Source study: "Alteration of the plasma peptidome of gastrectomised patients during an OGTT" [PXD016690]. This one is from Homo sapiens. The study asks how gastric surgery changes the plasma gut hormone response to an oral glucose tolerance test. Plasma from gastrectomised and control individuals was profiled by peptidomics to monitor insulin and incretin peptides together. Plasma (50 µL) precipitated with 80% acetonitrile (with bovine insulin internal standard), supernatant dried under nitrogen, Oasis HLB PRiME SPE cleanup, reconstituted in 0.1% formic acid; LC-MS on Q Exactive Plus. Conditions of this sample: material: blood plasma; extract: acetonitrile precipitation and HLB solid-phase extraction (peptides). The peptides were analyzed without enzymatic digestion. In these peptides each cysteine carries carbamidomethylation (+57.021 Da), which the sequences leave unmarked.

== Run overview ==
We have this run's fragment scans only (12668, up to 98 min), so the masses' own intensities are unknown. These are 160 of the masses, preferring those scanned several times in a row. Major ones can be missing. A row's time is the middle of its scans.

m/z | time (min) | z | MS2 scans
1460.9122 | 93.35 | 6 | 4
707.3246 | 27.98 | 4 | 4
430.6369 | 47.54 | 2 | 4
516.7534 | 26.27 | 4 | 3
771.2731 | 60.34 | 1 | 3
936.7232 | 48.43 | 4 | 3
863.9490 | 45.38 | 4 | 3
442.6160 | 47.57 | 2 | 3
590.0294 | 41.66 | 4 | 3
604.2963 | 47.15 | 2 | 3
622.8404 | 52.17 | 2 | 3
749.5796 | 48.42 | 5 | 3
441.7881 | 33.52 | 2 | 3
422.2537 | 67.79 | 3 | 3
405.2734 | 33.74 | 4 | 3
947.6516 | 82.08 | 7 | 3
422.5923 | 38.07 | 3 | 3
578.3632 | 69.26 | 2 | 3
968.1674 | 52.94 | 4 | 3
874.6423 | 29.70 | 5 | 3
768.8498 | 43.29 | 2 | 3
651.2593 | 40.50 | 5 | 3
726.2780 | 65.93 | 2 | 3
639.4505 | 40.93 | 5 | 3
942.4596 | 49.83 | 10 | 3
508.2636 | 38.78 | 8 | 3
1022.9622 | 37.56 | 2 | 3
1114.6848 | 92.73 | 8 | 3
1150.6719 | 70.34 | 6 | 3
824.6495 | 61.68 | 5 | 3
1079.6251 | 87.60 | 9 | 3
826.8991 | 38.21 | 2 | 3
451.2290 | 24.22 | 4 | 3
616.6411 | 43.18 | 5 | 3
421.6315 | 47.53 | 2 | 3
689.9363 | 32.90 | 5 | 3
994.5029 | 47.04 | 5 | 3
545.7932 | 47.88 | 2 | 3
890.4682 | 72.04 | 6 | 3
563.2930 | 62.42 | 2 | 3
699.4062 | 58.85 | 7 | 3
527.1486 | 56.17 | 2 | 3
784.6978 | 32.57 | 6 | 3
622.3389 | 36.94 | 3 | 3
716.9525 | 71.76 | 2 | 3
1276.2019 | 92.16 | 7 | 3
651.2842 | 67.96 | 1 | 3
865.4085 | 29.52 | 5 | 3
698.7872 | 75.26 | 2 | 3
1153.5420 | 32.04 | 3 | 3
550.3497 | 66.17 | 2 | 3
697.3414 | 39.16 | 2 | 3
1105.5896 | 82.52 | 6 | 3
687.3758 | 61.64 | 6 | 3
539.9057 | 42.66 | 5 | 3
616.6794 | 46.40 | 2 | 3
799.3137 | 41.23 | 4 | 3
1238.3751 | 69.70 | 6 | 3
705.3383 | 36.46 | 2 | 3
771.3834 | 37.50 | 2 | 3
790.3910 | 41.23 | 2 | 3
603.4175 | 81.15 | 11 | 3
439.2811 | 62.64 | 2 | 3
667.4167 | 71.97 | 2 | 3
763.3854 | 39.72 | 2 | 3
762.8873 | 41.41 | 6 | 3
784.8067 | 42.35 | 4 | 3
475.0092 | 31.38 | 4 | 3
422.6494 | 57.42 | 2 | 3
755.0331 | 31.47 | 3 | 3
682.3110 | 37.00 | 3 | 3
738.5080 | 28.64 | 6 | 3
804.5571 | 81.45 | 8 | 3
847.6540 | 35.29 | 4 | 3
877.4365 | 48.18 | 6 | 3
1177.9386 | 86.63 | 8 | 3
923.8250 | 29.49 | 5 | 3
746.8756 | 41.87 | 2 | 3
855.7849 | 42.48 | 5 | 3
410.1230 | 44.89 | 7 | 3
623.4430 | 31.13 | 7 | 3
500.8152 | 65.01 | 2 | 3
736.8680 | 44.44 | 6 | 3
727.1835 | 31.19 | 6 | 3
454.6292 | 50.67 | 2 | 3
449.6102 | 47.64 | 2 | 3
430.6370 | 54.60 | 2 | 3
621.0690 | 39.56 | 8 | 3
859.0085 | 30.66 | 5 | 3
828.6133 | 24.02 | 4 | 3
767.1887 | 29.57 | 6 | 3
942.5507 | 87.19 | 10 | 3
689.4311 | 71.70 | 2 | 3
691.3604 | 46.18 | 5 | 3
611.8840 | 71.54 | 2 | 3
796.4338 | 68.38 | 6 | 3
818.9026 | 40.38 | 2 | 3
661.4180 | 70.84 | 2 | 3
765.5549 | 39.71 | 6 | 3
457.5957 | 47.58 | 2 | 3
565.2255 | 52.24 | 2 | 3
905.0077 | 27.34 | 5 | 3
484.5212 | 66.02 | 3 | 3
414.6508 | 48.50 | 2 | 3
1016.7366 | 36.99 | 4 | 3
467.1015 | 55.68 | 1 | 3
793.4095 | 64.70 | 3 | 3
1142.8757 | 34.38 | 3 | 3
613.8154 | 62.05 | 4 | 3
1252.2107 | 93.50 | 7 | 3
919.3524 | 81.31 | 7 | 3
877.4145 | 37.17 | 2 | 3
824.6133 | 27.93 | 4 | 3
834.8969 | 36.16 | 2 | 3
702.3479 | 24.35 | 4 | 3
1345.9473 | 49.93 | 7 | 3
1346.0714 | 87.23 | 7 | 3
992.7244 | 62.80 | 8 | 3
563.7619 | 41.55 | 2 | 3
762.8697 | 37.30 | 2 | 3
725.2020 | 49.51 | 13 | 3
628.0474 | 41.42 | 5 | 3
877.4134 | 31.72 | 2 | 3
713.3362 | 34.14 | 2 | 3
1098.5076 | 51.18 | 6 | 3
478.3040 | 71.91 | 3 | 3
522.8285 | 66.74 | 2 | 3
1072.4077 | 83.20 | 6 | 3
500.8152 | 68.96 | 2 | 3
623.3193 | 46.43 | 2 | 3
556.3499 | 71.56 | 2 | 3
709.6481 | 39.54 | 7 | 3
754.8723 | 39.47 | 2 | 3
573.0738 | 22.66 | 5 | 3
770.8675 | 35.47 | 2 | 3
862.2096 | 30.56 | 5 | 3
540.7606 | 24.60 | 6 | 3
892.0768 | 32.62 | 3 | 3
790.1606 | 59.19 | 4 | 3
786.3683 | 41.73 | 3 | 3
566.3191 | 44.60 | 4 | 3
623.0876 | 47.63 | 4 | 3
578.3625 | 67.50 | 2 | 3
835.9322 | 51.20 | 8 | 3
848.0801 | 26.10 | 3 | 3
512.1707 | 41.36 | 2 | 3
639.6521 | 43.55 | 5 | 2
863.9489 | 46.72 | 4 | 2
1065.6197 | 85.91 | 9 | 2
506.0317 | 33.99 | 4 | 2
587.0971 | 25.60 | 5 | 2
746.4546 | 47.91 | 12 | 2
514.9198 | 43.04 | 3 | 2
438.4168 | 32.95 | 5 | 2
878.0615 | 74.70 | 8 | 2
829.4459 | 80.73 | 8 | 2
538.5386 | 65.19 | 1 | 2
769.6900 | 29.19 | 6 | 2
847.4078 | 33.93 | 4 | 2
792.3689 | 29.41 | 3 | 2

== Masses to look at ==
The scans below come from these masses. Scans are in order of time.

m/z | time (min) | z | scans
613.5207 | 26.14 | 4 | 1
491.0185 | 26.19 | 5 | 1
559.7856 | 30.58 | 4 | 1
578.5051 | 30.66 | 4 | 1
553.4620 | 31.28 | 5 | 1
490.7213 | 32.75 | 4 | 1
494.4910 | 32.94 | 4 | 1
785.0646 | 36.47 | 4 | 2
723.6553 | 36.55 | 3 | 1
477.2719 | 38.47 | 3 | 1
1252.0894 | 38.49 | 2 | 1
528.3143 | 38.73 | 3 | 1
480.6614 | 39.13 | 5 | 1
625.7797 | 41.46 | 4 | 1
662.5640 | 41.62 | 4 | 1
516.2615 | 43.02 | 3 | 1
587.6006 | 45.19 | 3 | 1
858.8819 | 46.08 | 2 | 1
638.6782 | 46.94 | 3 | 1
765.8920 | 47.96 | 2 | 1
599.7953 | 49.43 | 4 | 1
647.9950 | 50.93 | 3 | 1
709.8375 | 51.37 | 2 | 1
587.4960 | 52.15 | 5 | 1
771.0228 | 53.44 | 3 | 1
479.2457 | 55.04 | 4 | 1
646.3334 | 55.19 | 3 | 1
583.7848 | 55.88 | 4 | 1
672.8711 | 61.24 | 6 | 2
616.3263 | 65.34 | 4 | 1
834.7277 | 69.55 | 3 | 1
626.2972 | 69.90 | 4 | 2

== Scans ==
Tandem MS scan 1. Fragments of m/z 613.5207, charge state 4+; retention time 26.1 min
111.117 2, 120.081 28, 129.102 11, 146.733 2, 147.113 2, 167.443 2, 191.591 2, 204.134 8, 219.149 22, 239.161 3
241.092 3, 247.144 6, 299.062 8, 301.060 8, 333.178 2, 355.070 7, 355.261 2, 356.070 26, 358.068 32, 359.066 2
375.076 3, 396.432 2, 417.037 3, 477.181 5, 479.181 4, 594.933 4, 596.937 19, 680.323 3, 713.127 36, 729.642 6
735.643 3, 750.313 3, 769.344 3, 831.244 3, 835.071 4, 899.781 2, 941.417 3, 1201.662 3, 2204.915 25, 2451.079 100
Likeliest peptide: FVEKCCKADDKETCFAEEGK (highly likely)
Peak labels:
immonium F: 120.08
y1-H2O: 129.10
y1: 147.11
y2: 204.13
a2: 219.15
b2: 247.14
y3: 333.18
y6: 680.32
y18 3+: 735.64
y13 2+: 750.31
y8: 941.42
y18: 2204.92

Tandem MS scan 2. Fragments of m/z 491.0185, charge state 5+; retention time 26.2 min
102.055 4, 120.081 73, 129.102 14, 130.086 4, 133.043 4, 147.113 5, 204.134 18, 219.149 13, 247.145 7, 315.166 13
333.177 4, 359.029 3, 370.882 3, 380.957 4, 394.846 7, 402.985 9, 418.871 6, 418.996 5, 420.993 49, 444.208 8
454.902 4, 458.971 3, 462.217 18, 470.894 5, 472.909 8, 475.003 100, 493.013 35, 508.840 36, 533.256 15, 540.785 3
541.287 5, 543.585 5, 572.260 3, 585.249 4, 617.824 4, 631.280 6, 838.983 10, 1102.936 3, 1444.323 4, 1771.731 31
The same neutral mass as scan 1, at another charge and at about the same time. Shared peaks include scan 1's b2, y1, y2 and y3.
Likeliest peptide: FVEKCCKADDKETCFAEEGK (highly likely)
Peak labels:
immonium E: 102.06
immonium F: 120.08
y1-H2O: 129.10
y1-NH3: 130.09
immonium C(cam): 133.04
y1: 147.11
y2: 204.13
a2: 219.15
b2: 247.15
y3-H2O: 315.17
y3: 333.18
y4-H2O: 444.21
y4: 462.22
y5: 533.26
b14: 1771.73

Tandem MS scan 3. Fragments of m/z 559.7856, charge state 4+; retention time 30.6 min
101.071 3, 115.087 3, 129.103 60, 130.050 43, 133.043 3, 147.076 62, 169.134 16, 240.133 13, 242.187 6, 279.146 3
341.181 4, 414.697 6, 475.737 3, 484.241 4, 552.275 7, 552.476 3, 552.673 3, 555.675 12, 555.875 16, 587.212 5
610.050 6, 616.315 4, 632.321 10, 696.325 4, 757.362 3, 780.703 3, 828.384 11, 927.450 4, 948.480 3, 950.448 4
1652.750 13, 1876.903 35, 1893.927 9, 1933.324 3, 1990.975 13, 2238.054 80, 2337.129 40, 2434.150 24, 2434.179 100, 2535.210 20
Likeliest peptide: KLPECEAVCGKPKNPANPVQ (highly likely)
Peak labels:
immonium Q: 101.07
y1-NH3: 130.05
immonium C(cam): 133.04
y1: 147.08
b2: 242.19
b7 2+: 414.70
int(PECEA): 587.21
b6: 757.36
b7: 828.38
b8: 927.45
b17-NH3: 1876.90
b17: 1893.93
b18: 1990.98

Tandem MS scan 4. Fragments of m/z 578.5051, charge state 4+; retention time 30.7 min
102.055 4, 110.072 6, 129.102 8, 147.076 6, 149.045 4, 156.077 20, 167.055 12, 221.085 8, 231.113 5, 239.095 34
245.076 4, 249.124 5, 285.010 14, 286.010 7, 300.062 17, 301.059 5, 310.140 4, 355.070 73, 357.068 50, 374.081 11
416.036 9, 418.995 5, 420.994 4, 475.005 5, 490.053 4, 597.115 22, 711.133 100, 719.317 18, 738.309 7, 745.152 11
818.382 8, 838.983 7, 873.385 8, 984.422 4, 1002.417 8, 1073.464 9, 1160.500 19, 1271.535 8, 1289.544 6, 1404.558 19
Likeliest peptide: EFAKTCVADESAENCDKSLH (highly likely)
Peak labels:
a1: 102.06
immonium H: 110.07
y1: 156.08
a2: 249.12
b19 3+: 719.32
y13 2+: 738.31
b7-H2O: 818.38
y7: 873.39
y8-H2O: 984.42
y8: 1002.42
y9: 1073.46
y10: 1160.50
y11-H2O: 1271.54
y11: 1289.54
y12: 1404.56

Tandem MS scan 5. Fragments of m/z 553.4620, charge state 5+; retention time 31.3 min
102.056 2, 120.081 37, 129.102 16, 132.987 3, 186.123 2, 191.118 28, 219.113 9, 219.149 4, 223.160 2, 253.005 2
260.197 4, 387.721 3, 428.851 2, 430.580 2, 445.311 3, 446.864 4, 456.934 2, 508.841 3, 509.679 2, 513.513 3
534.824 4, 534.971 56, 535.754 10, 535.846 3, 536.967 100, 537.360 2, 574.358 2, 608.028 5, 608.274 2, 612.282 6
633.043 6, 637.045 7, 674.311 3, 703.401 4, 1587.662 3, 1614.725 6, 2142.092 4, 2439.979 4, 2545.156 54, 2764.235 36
Likeliest peptide: AFVEKCCKADDKETCFAEEGKKL (highly likely)
Peak labels:
immonium E: 102.06
immonium F: 120.08
a2: 191.12
b2: 219.11
y4 2+: 223.16
y2: 260.20
y7 2+: 387.72
y4: 445.31
y5: 574.36
y6: 703.40
y21: 2545.16

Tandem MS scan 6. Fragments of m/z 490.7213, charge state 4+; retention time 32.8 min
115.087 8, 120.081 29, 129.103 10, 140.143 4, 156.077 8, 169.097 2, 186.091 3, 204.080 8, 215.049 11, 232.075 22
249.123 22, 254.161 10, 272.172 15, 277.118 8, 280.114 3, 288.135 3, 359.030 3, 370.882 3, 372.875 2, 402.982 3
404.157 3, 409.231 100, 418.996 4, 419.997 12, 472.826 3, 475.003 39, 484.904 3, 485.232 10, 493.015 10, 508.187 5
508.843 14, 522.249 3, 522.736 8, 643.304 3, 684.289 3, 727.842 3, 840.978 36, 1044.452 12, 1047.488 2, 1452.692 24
Likeliest peptide: ACFEPANQMVKCDPRH (highly likely)
Peak labels:
immonium F: 120.08
y1: 156.08
int(PA): 169.10
a2: 204.08
b2: 232.08
int(FE-CO): 249.12
int(PR): 254.16
int(FE): 277.12
y3: 409.23
y12 3+: 484.90
b4: 508.19
y5: 684.29
y12: 1452.69

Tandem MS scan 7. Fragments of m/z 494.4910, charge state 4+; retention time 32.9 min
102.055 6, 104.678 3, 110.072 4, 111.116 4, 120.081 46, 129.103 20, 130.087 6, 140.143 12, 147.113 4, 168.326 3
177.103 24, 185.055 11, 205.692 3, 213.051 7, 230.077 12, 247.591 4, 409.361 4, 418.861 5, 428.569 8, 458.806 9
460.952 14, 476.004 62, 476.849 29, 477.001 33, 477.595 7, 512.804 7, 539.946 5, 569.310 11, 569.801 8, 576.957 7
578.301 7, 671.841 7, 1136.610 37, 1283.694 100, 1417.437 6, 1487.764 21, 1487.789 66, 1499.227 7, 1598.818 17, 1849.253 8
Likeliest peptide: DNEEGFFSARGHRPLDK (highly likely)
Peak labels:
immonium E: 102.06
immonium H: 110.07
immonium F: 120.08
y1-H2O: 129.10
y1-NH3: 130.09
y1: 147.11
b2-NH3: 213.05
b2: 230.08
y11 3+: 428.57
y12 3+: 477.60
y11: 1283.69
y13: 1487.79
y14-H2O: 1598.82

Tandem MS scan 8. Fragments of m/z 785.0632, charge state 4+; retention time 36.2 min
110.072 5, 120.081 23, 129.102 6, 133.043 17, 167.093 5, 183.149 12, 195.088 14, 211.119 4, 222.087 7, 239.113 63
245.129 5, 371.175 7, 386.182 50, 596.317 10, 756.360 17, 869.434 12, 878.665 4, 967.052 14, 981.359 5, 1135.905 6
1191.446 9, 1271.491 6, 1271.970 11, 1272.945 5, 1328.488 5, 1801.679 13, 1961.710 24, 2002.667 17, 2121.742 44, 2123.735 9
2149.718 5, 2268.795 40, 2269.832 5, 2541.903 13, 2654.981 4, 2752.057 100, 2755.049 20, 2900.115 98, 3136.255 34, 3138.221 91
Likeliest peptide: THFPICIFCCGCCHRSKCGMCCKT (highly likely)
Peak labels:
immonium H: 110.07
immonium F: 120.08
immonium C(cam): 133.04
a2: 211.12
b2: 239.11
int(FP): 245.13
int(PIC): 371.18
b3: 386.18
b5: 596.32
b7: 869.43
y22 3+: 967.05
y15 2+: 981.36
y18 2+: 1191.45
y14: 1801.68
y15: 1961.71
y16: 2121.74
y17: 2268.80
y19: 2541.90
y20: 2654.98
y21: 2752.06

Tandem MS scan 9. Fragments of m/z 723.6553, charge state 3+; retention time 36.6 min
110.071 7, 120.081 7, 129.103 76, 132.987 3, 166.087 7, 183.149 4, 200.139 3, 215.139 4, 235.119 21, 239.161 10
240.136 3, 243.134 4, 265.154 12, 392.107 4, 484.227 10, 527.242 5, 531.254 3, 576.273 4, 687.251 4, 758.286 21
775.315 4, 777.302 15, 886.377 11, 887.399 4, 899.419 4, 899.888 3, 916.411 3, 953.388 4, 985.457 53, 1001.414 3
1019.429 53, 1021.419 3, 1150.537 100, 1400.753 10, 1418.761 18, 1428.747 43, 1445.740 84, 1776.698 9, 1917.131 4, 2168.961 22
Likeliest peptide: LEKCCAAADPHECYAKVF (almost certain)
Peak labels:
immonium H: 110.07
immonium F: 120.08
y1: 166.09
a2: 215.14
b2: 243.13
y2: 265.15
int(CCA): 392.11
y8 2+: 527.24
b4: 531.25
int(PHECY): 687.25
b8-H2O: 886.38
y15 2+: 899.89
y7: 916.41
b9-H2O: 1001.41
b9: 1019.43
y9: 1150.54
b15: 1776.70
parent: 2168.96

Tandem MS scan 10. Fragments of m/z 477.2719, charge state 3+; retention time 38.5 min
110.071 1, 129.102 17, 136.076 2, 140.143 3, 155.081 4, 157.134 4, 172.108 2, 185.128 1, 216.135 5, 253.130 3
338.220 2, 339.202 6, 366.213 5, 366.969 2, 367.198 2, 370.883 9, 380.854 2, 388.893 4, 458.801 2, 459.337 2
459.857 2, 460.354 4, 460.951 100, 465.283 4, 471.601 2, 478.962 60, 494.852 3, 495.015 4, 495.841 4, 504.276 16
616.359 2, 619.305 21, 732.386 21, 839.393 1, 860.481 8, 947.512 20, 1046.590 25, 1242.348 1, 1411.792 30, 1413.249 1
Likeliest peptide: QAAIVSKIDSRLE (almost certain)
Peak labels:
a2: 172.11
b3-H2O: 253.13
b4-H2O: 366.21
b4-NH3: 367.20
b5-H2O: 465.28
y4: 504.28
y5: 619.31
y6: 732.39
y7: 860.48
y8: 947.51
y9: 1046.59

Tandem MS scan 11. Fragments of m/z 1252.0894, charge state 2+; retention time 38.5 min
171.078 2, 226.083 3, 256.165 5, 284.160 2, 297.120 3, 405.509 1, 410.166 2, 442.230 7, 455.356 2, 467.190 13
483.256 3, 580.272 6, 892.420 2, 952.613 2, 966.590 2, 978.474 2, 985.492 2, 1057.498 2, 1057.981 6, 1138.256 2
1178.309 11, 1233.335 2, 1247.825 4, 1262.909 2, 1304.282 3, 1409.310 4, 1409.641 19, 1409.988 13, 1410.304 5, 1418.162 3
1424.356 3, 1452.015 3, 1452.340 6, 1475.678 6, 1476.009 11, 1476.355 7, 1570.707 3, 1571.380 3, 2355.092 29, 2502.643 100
Likeliest peptide: no confident match

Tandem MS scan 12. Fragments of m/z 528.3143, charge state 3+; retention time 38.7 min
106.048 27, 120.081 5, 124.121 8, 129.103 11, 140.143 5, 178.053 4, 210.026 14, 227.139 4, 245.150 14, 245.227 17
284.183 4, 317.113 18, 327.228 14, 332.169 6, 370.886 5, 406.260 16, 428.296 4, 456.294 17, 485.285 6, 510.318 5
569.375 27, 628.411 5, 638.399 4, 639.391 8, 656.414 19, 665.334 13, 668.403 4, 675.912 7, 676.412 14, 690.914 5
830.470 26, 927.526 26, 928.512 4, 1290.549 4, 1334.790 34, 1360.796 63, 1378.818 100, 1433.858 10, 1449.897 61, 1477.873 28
Likeliest peptide: RSLVISPPVRTATVS (almost certain)
Peak labels:
y1: 106.05
a4: 428.30
b4: 456.29
b5: 569.38
a6: 628.41
b6-H2O: 638.40
b12 2+: 639.39
b6: 656.41
y8: 830.47
y9: 927.53
b13-H2O: 1360.80
b13: 1378.82
a14: 1449.90
b14: 1477.87

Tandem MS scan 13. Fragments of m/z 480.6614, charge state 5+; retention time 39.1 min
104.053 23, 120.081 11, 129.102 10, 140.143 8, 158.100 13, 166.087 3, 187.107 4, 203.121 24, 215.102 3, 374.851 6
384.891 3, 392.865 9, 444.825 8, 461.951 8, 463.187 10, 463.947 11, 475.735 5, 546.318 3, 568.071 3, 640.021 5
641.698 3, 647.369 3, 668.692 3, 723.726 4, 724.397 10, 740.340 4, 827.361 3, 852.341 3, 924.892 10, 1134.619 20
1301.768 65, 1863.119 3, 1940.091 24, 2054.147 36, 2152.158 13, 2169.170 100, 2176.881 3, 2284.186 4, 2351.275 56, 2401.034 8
Likeliest peptide: MVDNWRPAQPLKNRQIKASF (highly likely)
Peak labels:
immonium M: 104.05
immonium F: 120.08
y1: 166.09
int(VD-CO): 187.11
a2: 203.12
int(VD): 215.10
y9 2+: 546.32
y16 3+: 647.37
y18 3+: 723.73
y19 2+: 1134.62
y11: 1301.77
y16: 1940.09
y17: 2054.15
y18-NH3: 2152.16
y18: 2169.17

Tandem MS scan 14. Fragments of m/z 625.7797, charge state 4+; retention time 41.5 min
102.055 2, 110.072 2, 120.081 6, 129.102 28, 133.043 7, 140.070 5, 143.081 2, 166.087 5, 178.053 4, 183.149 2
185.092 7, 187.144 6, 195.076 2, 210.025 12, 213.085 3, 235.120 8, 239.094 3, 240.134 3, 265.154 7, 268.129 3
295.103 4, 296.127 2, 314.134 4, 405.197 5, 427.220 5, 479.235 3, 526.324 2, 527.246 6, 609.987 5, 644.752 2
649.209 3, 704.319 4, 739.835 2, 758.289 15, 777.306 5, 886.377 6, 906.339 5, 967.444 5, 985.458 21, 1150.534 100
Relative to scan 9, the neutral mass is about 331.15 Da heavier. Shared peaks include scan 9's y1, y2, y8 2+ and y9.
Likeliest peptide: ETTLEKCCAAADPHECYAKVF (highly likely)
Peak labels:
a1: 102.06
immonium H: 110.07
immonium F: 120.08
immonium C(cam): 133.04
int(AA): 143.08
y1: 166.09
b2-H2O: 213.09
int(PH): 235.12
y2: 265.15
b3-H2O: 314.13
b4-H2O: 427.22
y8 2+: 527.25
y12 2+: 704.32
y13 2+: 739.84
int(PHECYA): 758.29
y9: 1150.53

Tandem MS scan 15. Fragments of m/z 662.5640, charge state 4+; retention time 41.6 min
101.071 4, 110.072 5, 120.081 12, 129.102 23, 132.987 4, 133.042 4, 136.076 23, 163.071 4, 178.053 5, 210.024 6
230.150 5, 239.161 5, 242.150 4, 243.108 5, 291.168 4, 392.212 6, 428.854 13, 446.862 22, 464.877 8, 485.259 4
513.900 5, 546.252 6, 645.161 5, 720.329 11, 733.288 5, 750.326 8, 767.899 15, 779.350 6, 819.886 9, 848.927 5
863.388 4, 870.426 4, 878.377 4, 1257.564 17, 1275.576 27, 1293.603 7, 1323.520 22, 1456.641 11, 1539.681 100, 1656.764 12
Likeliest peptide: VTDHIHAGMETTYTVLQNEDTKSG (highly likely)
Peak labels:
immonium Q: 101.07
immonium H: 110.07
immonium Y: 136.08
y2: 163.07
int(TK): 230.15
int(LQ): 242.15
int(QN): 243.11
y3: 291.17
y4: 392.21
b10 2+: 546.25
y7-NH3: 733.29
y7: 750.33
b14 2+: 779.35
b15-H2O 2+: 819.89
y8: 878.38
b12-H2O: 1275.58
b12: 1293.60
b13: 1456.64
b14-H2O: 1539.68
b15: 1656.76

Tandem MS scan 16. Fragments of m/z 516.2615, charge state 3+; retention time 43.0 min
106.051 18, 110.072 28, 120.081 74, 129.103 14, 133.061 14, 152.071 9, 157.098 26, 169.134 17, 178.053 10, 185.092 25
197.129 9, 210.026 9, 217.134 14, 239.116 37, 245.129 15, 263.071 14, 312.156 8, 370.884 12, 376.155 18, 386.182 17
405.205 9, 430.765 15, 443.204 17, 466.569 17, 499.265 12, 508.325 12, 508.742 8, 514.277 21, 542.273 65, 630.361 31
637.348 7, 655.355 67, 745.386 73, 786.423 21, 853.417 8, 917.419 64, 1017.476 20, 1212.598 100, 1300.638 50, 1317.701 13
Likeliest peptide: THFGVLM[+15.9949]DLPRSAS (almost certain)
Peak labels:
y1: 106.05
immonium H: 110.07
immonium F: 120.08
int(GV-CO): 129.10
int(GV): 157.10
b2: 239.12
int(M[+15.9949]D): 263.07
int(LM[+15.9949]D): 376.16
b3: 386.18
b4: 443.20
y5-H2O: 499.27
a5: 514.28
b5: 542.27
y6: 630.36
b6-H2O: 637.35
b6: 655.36
y7: 745.39
b8-CH4SO: 853.42
b8: 917.42

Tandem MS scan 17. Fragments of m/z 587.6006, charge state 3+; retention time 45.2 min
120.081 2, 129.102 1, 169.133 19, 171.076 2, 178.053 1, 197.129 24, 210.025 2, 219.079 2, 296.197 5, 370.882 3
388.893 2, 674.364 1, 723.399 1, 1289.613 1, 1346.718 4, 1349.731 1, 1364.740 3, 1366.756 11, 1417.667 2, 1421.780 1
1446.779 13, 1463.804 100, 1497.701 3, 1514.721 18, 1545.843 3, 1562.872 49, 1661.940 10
Likeliest peptide: DMPQMRMELERPGGN (about even)
Peak labels:
a2: 219.08
y11: 1289.61
b11: 1417.67
y13-NH3: 1497.70
b12: 1514.72

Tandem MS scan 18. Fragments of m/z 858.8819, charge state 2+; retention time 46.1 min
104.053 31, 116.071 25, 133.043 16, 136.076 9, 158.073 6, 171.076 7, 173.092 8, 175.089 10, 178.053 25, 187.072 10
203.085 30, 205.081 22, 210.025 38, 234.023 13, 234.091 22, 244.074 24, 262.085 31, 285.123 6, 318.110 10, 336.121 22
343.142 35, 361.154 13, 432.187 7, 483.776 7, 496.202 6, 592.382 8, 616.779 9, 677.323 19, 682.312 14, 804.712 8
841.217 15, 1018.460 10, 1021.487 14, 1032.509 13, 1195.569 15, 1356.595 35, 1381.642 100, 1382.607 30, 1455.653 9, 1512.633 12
Likeliest peptide: CTVATLRETYGEMAD (almost certain)
Peak labels:
immonium M: 104.05
a1: 133.04
immonium Y: 136.08
int(AT): 173.09
int(MA-CO): 175.09
y2-H2O: 187.07
int(MA): 203.09
y2: 205.08
a2: 234.09
b2-H2O: 244.07
b2: 262.09
y3-H2O: 318.11
y3: 336.12
b3-H2O: 343.14
b3: 361.15
b4: 432.19
b12-H2O 2+: 682.31
b9: 1032.51
b10: 1195.57
y12: 1356.60
b12: 1381.64
y13: 1455.65

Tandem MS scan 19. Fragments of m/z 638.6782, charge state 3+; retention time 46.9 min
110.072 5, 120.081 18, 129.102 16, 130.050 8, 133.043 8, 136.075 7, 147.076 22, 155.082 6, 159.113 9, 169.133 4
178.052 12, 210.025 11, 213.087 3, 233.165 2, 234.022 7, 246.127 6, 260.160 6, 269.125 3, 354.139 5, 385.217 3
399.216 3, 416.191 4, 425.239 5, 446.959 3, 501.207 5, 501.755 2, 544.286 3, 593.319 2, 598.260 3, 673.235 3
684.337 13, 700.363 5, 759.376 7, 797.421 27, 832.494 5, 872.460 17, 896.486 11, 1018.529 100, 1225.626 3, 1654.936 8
Likeliest peptide: M[+15.9949]KPVPDLVPGNFKSQLQ (highly likely)
Peak labels:
immonium F: 120.08
y1-NH3: 130.05
y1: 147.08
int(PG): 155.08
int(PD): 213.09
y2: 260.16
int(PGN): 269.13
b7 2+: 399.22
int(PGNF): 416.19
int(VPDL): 425.24
int(PGNFK): 544.29
b6: 684.34
b7: 797.42
b8-CH4SO: 832.49
b8: 896.49
y9: 1018.53

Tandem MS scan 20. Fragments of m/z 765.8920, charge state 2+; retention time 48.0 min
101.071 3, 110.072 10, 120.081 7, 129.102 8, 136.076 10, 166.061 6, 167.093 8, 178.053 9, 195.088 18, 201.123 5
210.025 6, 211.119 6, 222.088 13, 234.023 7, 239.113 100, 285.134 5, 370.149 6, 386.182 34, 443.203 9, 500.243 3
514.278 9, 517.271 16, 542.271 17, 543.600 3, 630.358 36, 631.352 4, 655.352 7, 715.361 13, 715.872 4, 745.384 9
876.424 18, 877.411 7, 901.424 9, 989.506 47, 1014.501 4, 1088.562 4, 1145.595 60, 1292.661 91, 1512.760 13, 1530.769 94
Compared with scan 16, this peptide measures about 15.99 Da lighter. The peaks in common include that scan's b2, b3, b4, b5, b6, y6 and y7. Moved by the same mass: that scan's b8 to 901.42.
Likeliest peptide: THFGVLMDLPRSAS (almost certain)
Peak labels:
immonium H: 110.07
immonium F: 120.08
a2: 211.12
b2: 239.11
int(HF): 285.13
b3: 386.18
b4: 443.20
y5-NH3: 500.24
a5: 514.28
y5: 517.27
b5: 542.27
y6: 630.36
b6: 655.35
y13 2+: 715.36
y7: 745.38
y8: 876.42
b8: 901.42
y9: 989.51
b9: 1014.50
y10: 1088.56
y11: 1145.60
y12: 1292.66
parent: 1530.77

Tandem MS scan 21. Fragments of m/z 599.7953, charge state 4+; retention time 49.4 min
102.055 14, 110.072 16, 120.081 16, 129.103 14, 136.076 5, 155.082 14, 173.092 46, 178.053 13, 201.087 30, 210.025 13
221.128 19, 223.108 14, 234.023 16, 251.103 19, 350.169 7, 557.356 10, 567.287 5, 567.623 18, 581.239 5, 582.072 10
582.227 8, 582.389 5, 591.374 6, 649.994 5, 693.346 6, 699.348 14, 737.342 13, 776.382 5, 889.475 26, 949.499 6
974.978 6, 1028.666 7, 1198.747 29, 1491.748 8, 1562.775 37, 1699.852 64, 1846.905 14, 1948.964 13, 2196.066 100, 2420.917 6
Likeliest peptide: AETFTFHADICTLSEKERQI (highly likely)
Peak labels:
immonium E: 102.06
immonium H: 110.07
immonium F: 120.08
a2: 173.09
b2: 201.09
int(TFT): 350.17
y14 3+: 567.29
y16 3+: 649.99
y7: 889.48
y12: 1491.75
y13: 1562.78
y14: 1699.85
y15: 1846.91
y18: 2196.07

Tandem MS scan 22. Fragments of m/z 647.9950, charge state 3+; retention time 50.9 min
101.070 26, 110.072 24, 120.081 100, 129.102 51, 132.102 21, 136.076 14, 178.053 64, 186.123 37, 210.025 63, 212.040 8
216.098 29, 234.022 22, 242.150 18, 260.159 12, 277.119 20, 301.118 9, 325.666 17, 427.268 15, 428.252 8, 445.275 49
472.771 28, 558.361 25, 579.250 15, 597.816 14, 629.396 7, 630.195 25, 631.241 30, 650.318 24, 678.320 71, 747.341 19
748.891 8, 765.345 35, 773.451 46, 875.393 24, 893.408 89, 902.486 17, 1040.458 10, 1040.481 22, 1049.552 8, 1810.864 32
Likeliest peptide: SGRDYVSQFEGSALGKQL (almost certain)
Peak labels:
immonium Q: 101.07
immonium F: 120.08
y1: 132.10
immonium Y: 136.08
int(GK): 186.12
int(SQ): 216.10
y2-H2O: 242.15
y2: 260.16
int(FE): 277.12
y4-H2O: 427.27
y4-NH3: 428.25
y4: 445.28
y5: 558.36
b5: 579.25
y6: 629.40
a6: 650.32
b6: 678.32
b7-H2O: 747.34
b7: 765.35
y8: 773.45
b8-H2O: 875.39
b8: 893.41
y9: 902.49
b9: 1040.48
y10: 1049.55
b17: 1810.86

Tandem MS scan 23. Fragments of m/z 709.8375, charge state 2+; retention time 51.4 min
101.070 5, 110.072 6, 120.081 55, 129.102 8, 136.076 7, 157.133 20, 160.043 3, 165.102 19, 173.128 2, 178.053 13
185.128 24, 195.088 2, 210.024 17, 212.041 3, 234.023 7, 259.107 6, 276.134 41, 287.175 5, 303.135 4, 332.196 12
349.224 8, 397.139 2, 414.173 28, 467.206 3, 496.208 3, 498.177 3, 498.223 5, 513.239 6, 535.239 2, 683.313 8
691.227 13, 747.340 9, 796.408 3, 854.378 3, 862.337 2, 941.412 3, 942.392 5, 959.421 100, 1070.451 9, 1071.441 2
Likeliest peptide: ALFQPDSFVHGNS (almost certain)
Peak labels:
immonium Q: 101.07
immonium H: 110.07
immonium F: 120.08
a2: 157.13
b2: 185.13
int(HG): 195.09
y3-H2O: 259.11
int(FQ): 276.13
b3: 332.20
y4: 414.17
y5: 513.24
y10-H2O 2+: 535.24
int(PDSFVH): 683.31
y7: 747.34
y9-H2O: 941.41
y9-NH3: 942.39
y9: 959.42
y10-NH3: 1070.45

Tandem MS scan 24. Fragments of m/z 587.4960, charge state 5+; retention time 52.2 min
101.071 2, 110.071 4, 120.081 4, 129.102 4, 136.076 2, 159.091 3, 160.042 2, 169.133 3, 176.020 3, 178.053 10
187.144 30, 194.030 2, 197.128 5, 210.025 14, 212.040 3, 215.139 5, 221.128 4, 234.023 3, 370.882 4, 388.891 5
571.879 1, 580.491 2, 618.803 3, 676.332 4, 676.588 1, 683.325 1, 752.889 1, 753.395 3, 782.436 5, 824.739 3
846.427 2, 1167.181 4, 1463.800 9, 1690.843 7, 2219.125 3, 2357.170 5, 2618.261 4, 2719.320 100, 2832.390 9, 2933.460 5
Likeliest peptide: TLTFDHSLEAQWTKWKAMHNRLYG (highly likely)
Peak labels:
immonium Q: 101.07
immonium H: 110.07
immonium F: 120.08
immonium Y: 136.08
immonium W: 159.09
a2: 187.14
b2-H2O: 197.13
b2: 215.14
y12 2+: 752.89
y13: 1690.84
y18: 2219.13
y21: 2618.26
y22: 2719.32
y23: 2832.39

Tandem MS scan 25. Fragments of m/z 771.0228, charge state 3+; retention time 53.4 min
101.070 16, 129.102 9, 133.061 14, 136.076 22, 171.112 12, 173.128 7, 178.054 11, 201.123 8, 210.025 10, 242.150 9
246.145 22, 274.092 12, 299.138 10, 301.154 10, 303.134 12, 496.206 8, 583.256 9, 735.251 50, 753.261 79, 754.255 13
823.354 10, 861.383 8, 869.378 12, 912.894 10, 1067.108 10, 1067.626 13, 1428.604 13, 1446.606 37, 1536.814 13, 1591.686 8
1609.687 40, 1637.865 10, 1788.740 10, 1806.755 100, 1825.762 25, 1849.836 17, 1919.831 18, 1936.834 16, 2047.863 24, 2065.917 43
Likeliest peptide: ESPKEHDPFTYDYQSLQIGG (highly likely)
Peak labels:
immonium Q: 101.07
y2: 133.06
immonium Y: 136.08
int(IG): 171.11
int(SL-CO): 173.13
int(SL): 201.12
int(LQ): 242.15
y3: 246.15
b7: 823.35
b14 2+: 869.38
b15 2+: 912.89
b12-H2O: 1428.60
b12: 1446.61
b13-H2O: 1591.69
b13: 1609.69
b15-H2O: 1806.76
b16-H2O: 1919.83
b17-H2O: 2047.86
b17: 2065.92

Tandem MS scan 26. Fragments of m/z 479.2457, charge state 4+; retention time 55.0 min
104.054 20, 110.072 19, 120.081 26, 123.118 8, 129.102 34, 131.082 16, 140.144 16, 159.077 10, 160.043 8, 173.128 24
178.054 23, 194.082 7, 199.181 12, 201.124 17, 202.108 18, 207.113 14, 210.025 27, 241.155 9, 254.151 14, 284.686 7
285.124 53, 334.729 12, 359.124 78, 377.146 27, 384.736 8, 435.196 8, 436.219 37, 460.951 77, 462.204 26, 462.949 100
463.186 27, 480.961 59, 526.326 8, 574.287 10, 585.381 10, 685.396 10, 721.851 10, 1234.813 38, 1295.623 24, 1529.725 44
Likeliest peptide: ASLLSFMQGYMKHATKT (highly likely)
Peak labels:
immonium M: 104.05
immonium H: 110.07
immonium F: 120.08
a2: 131.08
b2: 159.08
b3-H2O: 254.15
y10-NH3 2+: 574.29
y6: 685.40
y12 2+: 721.85
y11: 1295.62
y13: 1529.73

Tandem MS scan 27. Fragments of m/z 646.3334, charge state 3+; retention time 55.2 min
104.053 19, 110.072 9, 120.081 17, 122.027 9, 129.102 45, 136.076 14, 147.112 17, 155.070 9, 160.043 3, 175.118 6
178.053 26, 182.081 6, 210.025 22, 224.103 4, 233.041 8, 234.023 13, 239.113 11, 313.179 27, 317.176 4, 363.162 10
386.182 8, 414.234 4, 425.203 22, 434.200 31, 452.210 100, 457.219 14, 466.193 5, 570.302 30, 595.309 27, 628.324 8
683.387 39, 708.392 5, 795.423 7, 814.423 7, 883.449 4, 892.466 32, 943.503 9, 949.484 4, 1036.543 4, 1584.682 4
Likeliest peptide: THFAILMSSGPSIGIKDY (almost certain)
Peak labels:
immonium M: 104.05
immonium H: 110.07
immonium F: 120.08
immonium Y: 136.08
y1: 182.08
b2: 239.11
b3: 386.18
int(GIKD): 414.23
y3: 425.20
b4: 457.22
b5: 570.30
y5: 595.31
b6: 683.39
y6: 708.39
y7: 795.42
b7: 814.42
b8-H2O: 883.45

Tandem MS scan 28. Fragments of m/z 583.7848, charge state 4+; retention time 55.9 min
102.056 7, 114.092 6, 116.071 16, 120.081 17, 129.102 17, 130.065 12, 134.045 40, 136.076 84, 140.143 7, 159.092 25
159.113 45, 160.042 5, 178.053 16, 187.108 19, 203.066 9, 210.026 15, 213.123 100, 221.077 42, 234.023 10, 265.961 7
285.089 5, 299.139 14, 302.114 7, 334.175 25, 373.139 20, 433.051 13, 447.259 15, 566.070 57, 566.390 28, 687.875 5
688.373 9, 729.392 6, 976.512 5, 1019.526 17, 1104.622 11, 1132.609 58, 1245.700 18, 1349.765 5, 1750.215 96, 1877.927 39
Likeliest peptide: KEKHYYIGIIETTWDYASD (highly likely)
Peak labels:
immonium E: 102.06
y1: 134.05
immonium Y: 136.08
immonium W: 159.09
y2-H2O: 203.07
y2: 221.08
int(YIG): 334.18
int(YIGI): 447.26
b11 2+: 687.88
b12-H2O 2+: 729.39
b8: 1019.53
a9: 1104.62
b9: 1132.61
b10: 1245.70
b15: 1877.93

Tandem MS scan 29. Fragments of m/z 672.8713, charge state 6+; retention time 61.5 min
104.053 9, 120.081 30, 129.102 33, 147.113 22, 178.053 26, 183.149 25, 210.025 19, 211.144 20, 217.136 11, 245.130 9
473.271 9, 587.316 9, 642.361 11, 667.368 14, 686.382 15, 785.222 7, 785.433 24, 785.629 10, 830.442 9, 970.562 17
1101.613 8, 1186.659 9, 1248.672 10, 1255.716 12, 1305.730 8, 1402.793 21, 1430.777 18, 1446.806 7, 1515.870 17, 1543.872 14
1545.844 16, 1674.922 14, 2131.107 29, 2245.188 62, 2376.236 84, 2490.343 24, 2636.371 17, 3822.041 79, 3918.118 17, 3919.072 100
Likeliest peptide: unknown

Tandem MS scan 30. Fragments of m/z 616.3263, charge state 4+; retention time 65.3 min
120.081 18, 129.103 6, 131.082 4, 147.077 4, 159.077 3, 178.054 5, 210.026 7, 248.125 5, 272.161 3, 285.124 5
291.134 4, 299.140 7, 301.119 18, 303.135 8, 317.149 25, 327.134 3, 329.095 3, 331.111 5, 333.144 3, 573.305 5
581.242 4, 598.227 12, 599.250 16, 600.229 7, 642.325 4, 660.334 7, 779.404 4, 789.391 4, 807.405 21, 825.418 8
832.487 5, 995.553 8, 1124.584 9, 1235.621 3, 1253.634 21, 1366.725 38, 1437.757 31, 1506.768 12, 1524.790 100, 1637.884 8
Likeliest peptide: ESFKVSFLSALEEYTKKLNTQ (almost certain)
Peak labels:
immonium F: 120.08
int(SA-CO): 131.08
y1: 147.08
int(SA): 159.08
y2: 248.13
int(LSA): 272.16
b5-H2O: 573.31
b6-H2O: 660.33
b7-H2O: 807.41
b7: 825.42
y7: 832.49
y8: 995.55
y9: 1124.58
y10-H2O: 1235.62
y10: 1253.63
y11: 1366.73
y12: 1437.76
y13-H2O: 1506.77
y13: 1524.79
y14: 1637.88

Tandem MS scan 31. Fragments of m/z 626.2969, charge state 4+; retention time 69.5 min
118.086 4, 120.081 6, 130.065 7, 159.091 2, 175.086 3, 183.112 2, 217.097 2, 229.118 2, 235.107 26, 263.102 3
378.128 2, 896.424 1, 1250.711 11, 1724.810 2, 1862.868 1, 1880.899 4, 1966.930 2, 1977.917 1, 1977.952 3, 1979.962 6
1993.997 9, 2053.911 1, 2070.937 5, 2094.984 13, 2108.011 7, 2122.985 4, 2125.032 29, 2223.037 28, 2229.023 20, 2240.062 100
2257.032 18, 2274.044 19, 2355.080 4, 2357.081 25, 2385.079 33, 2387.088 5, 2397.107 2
Likeliest peptide: DFDMLRCMLGRVYRPCWQV (highly likely)
Peak labels:
y1: 118.09
immonium F: 120.08
immonium W: 159.09
y2-NH3: 229.12
a2: 235.11
b2: 263.10
b3: 378.13
y13: 1724.81
y14: 1880.90
y15: 1994.00
b16-NH3: 2053.91
b16: 2070.94
y16-NH3: 2108.01
y16: 2125.03
y17-NH3: 2223.04
a17: 2229.02
y17: 2240.06
b17: 2257.03
a18: 2357.08
b18: 2385.08

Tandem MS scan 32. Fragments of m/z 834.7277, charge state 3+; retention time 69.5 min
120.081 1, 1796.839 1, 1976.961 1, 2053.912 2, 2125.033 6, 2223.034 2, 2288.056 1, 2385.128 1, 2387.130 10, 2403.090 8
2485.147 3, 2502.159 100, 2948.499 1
Likeliest peptide: DFDMLRCMLGRVYRPCWQV (about even)
Peak labels:
immonium F: 120.08
b14-NH3: 1796.84
y15-NH3: 1976.96
b16-NH3: 2053.91
y16: 2125.03
y17-NH3: 2223.03
b18: 2385.13
y18: 2387.13
parent: 2502.16

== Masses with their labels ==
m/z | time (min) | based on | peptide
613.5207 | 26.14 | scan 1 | FVEKCCKADDKETCFAEEGK
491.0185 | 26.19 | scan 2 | FVEKCCKADDKETCFAEEGK
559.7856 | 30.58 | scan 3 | KLPECEAVCGKPKNPANPVQ
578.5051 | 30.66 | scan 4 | EFAKTCVADESAENCDKSLH
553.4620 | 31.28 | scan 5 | AFVEKCCKADDKETCFAEEGKKL
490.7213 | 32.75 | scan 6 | ACFEPANQMVKCDPRH
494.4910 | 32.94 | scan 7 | DNEEGFFSARGHRPLDK
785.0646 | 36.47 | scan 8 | THFPICIFCCGCCHRSKCGMCCKT
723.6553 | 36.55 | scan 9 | LEKCCAAADPHECYAKVF
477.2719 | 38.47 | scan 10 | QAAIVSKIDSRLE
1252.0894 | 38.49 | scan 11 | unknown
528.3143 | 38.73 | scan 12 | RSLVISPPVRTATVS
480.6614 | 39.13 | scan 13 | MVDNWRPAQPLKNRQIKASF
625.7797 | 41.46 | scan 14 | ETTLEKCCAAADPHECYAKVF
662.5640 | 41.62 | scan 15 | VTDHIHAGMETTYTVLQNEDTKSG
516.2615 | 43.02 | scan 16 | THFGVLM[+15.9949]DLPRSAS
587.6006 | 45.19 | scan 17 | DMPQMRMELERPGGN (uncertain)
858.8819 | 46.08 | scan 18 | CTVATLRETYGEMAD
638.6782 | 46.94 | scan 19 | M[+15.9949]KPVPDLVPGNFKSQLQ
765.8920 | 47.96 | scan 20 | THFGVLMDLPRSAS
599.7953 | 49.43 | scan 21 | AETFTFHADICTLSEKERQI
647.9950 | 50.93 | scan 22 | SGRDYVSQFEGSALGKQL
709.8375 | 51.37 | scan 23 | ALFQPDSFVHGNS
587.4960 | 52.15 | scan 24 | TLTFDHSLEAQWTKWKAMHNRLYG
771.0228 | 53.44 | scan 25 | ESPKEHDPFTYDYQSLQIGG
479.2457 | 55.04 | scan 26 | ASLLSFMQGYMKHATKT
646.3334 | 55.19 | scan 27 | THFAILMSSGPSIGIKDY
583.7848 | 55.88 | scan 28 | KEKHYYIGIIETTWDYASD
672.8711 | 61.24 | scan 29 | unknown
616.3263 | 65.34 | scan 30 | ESFKVSFLSALEEYTKKLNTQ
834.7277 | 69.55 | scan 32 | DFDMLRCMLGRVYRPCWQV (uncertain)
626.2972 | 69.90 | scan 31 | DFDMLRCMLGRVYRPCWQV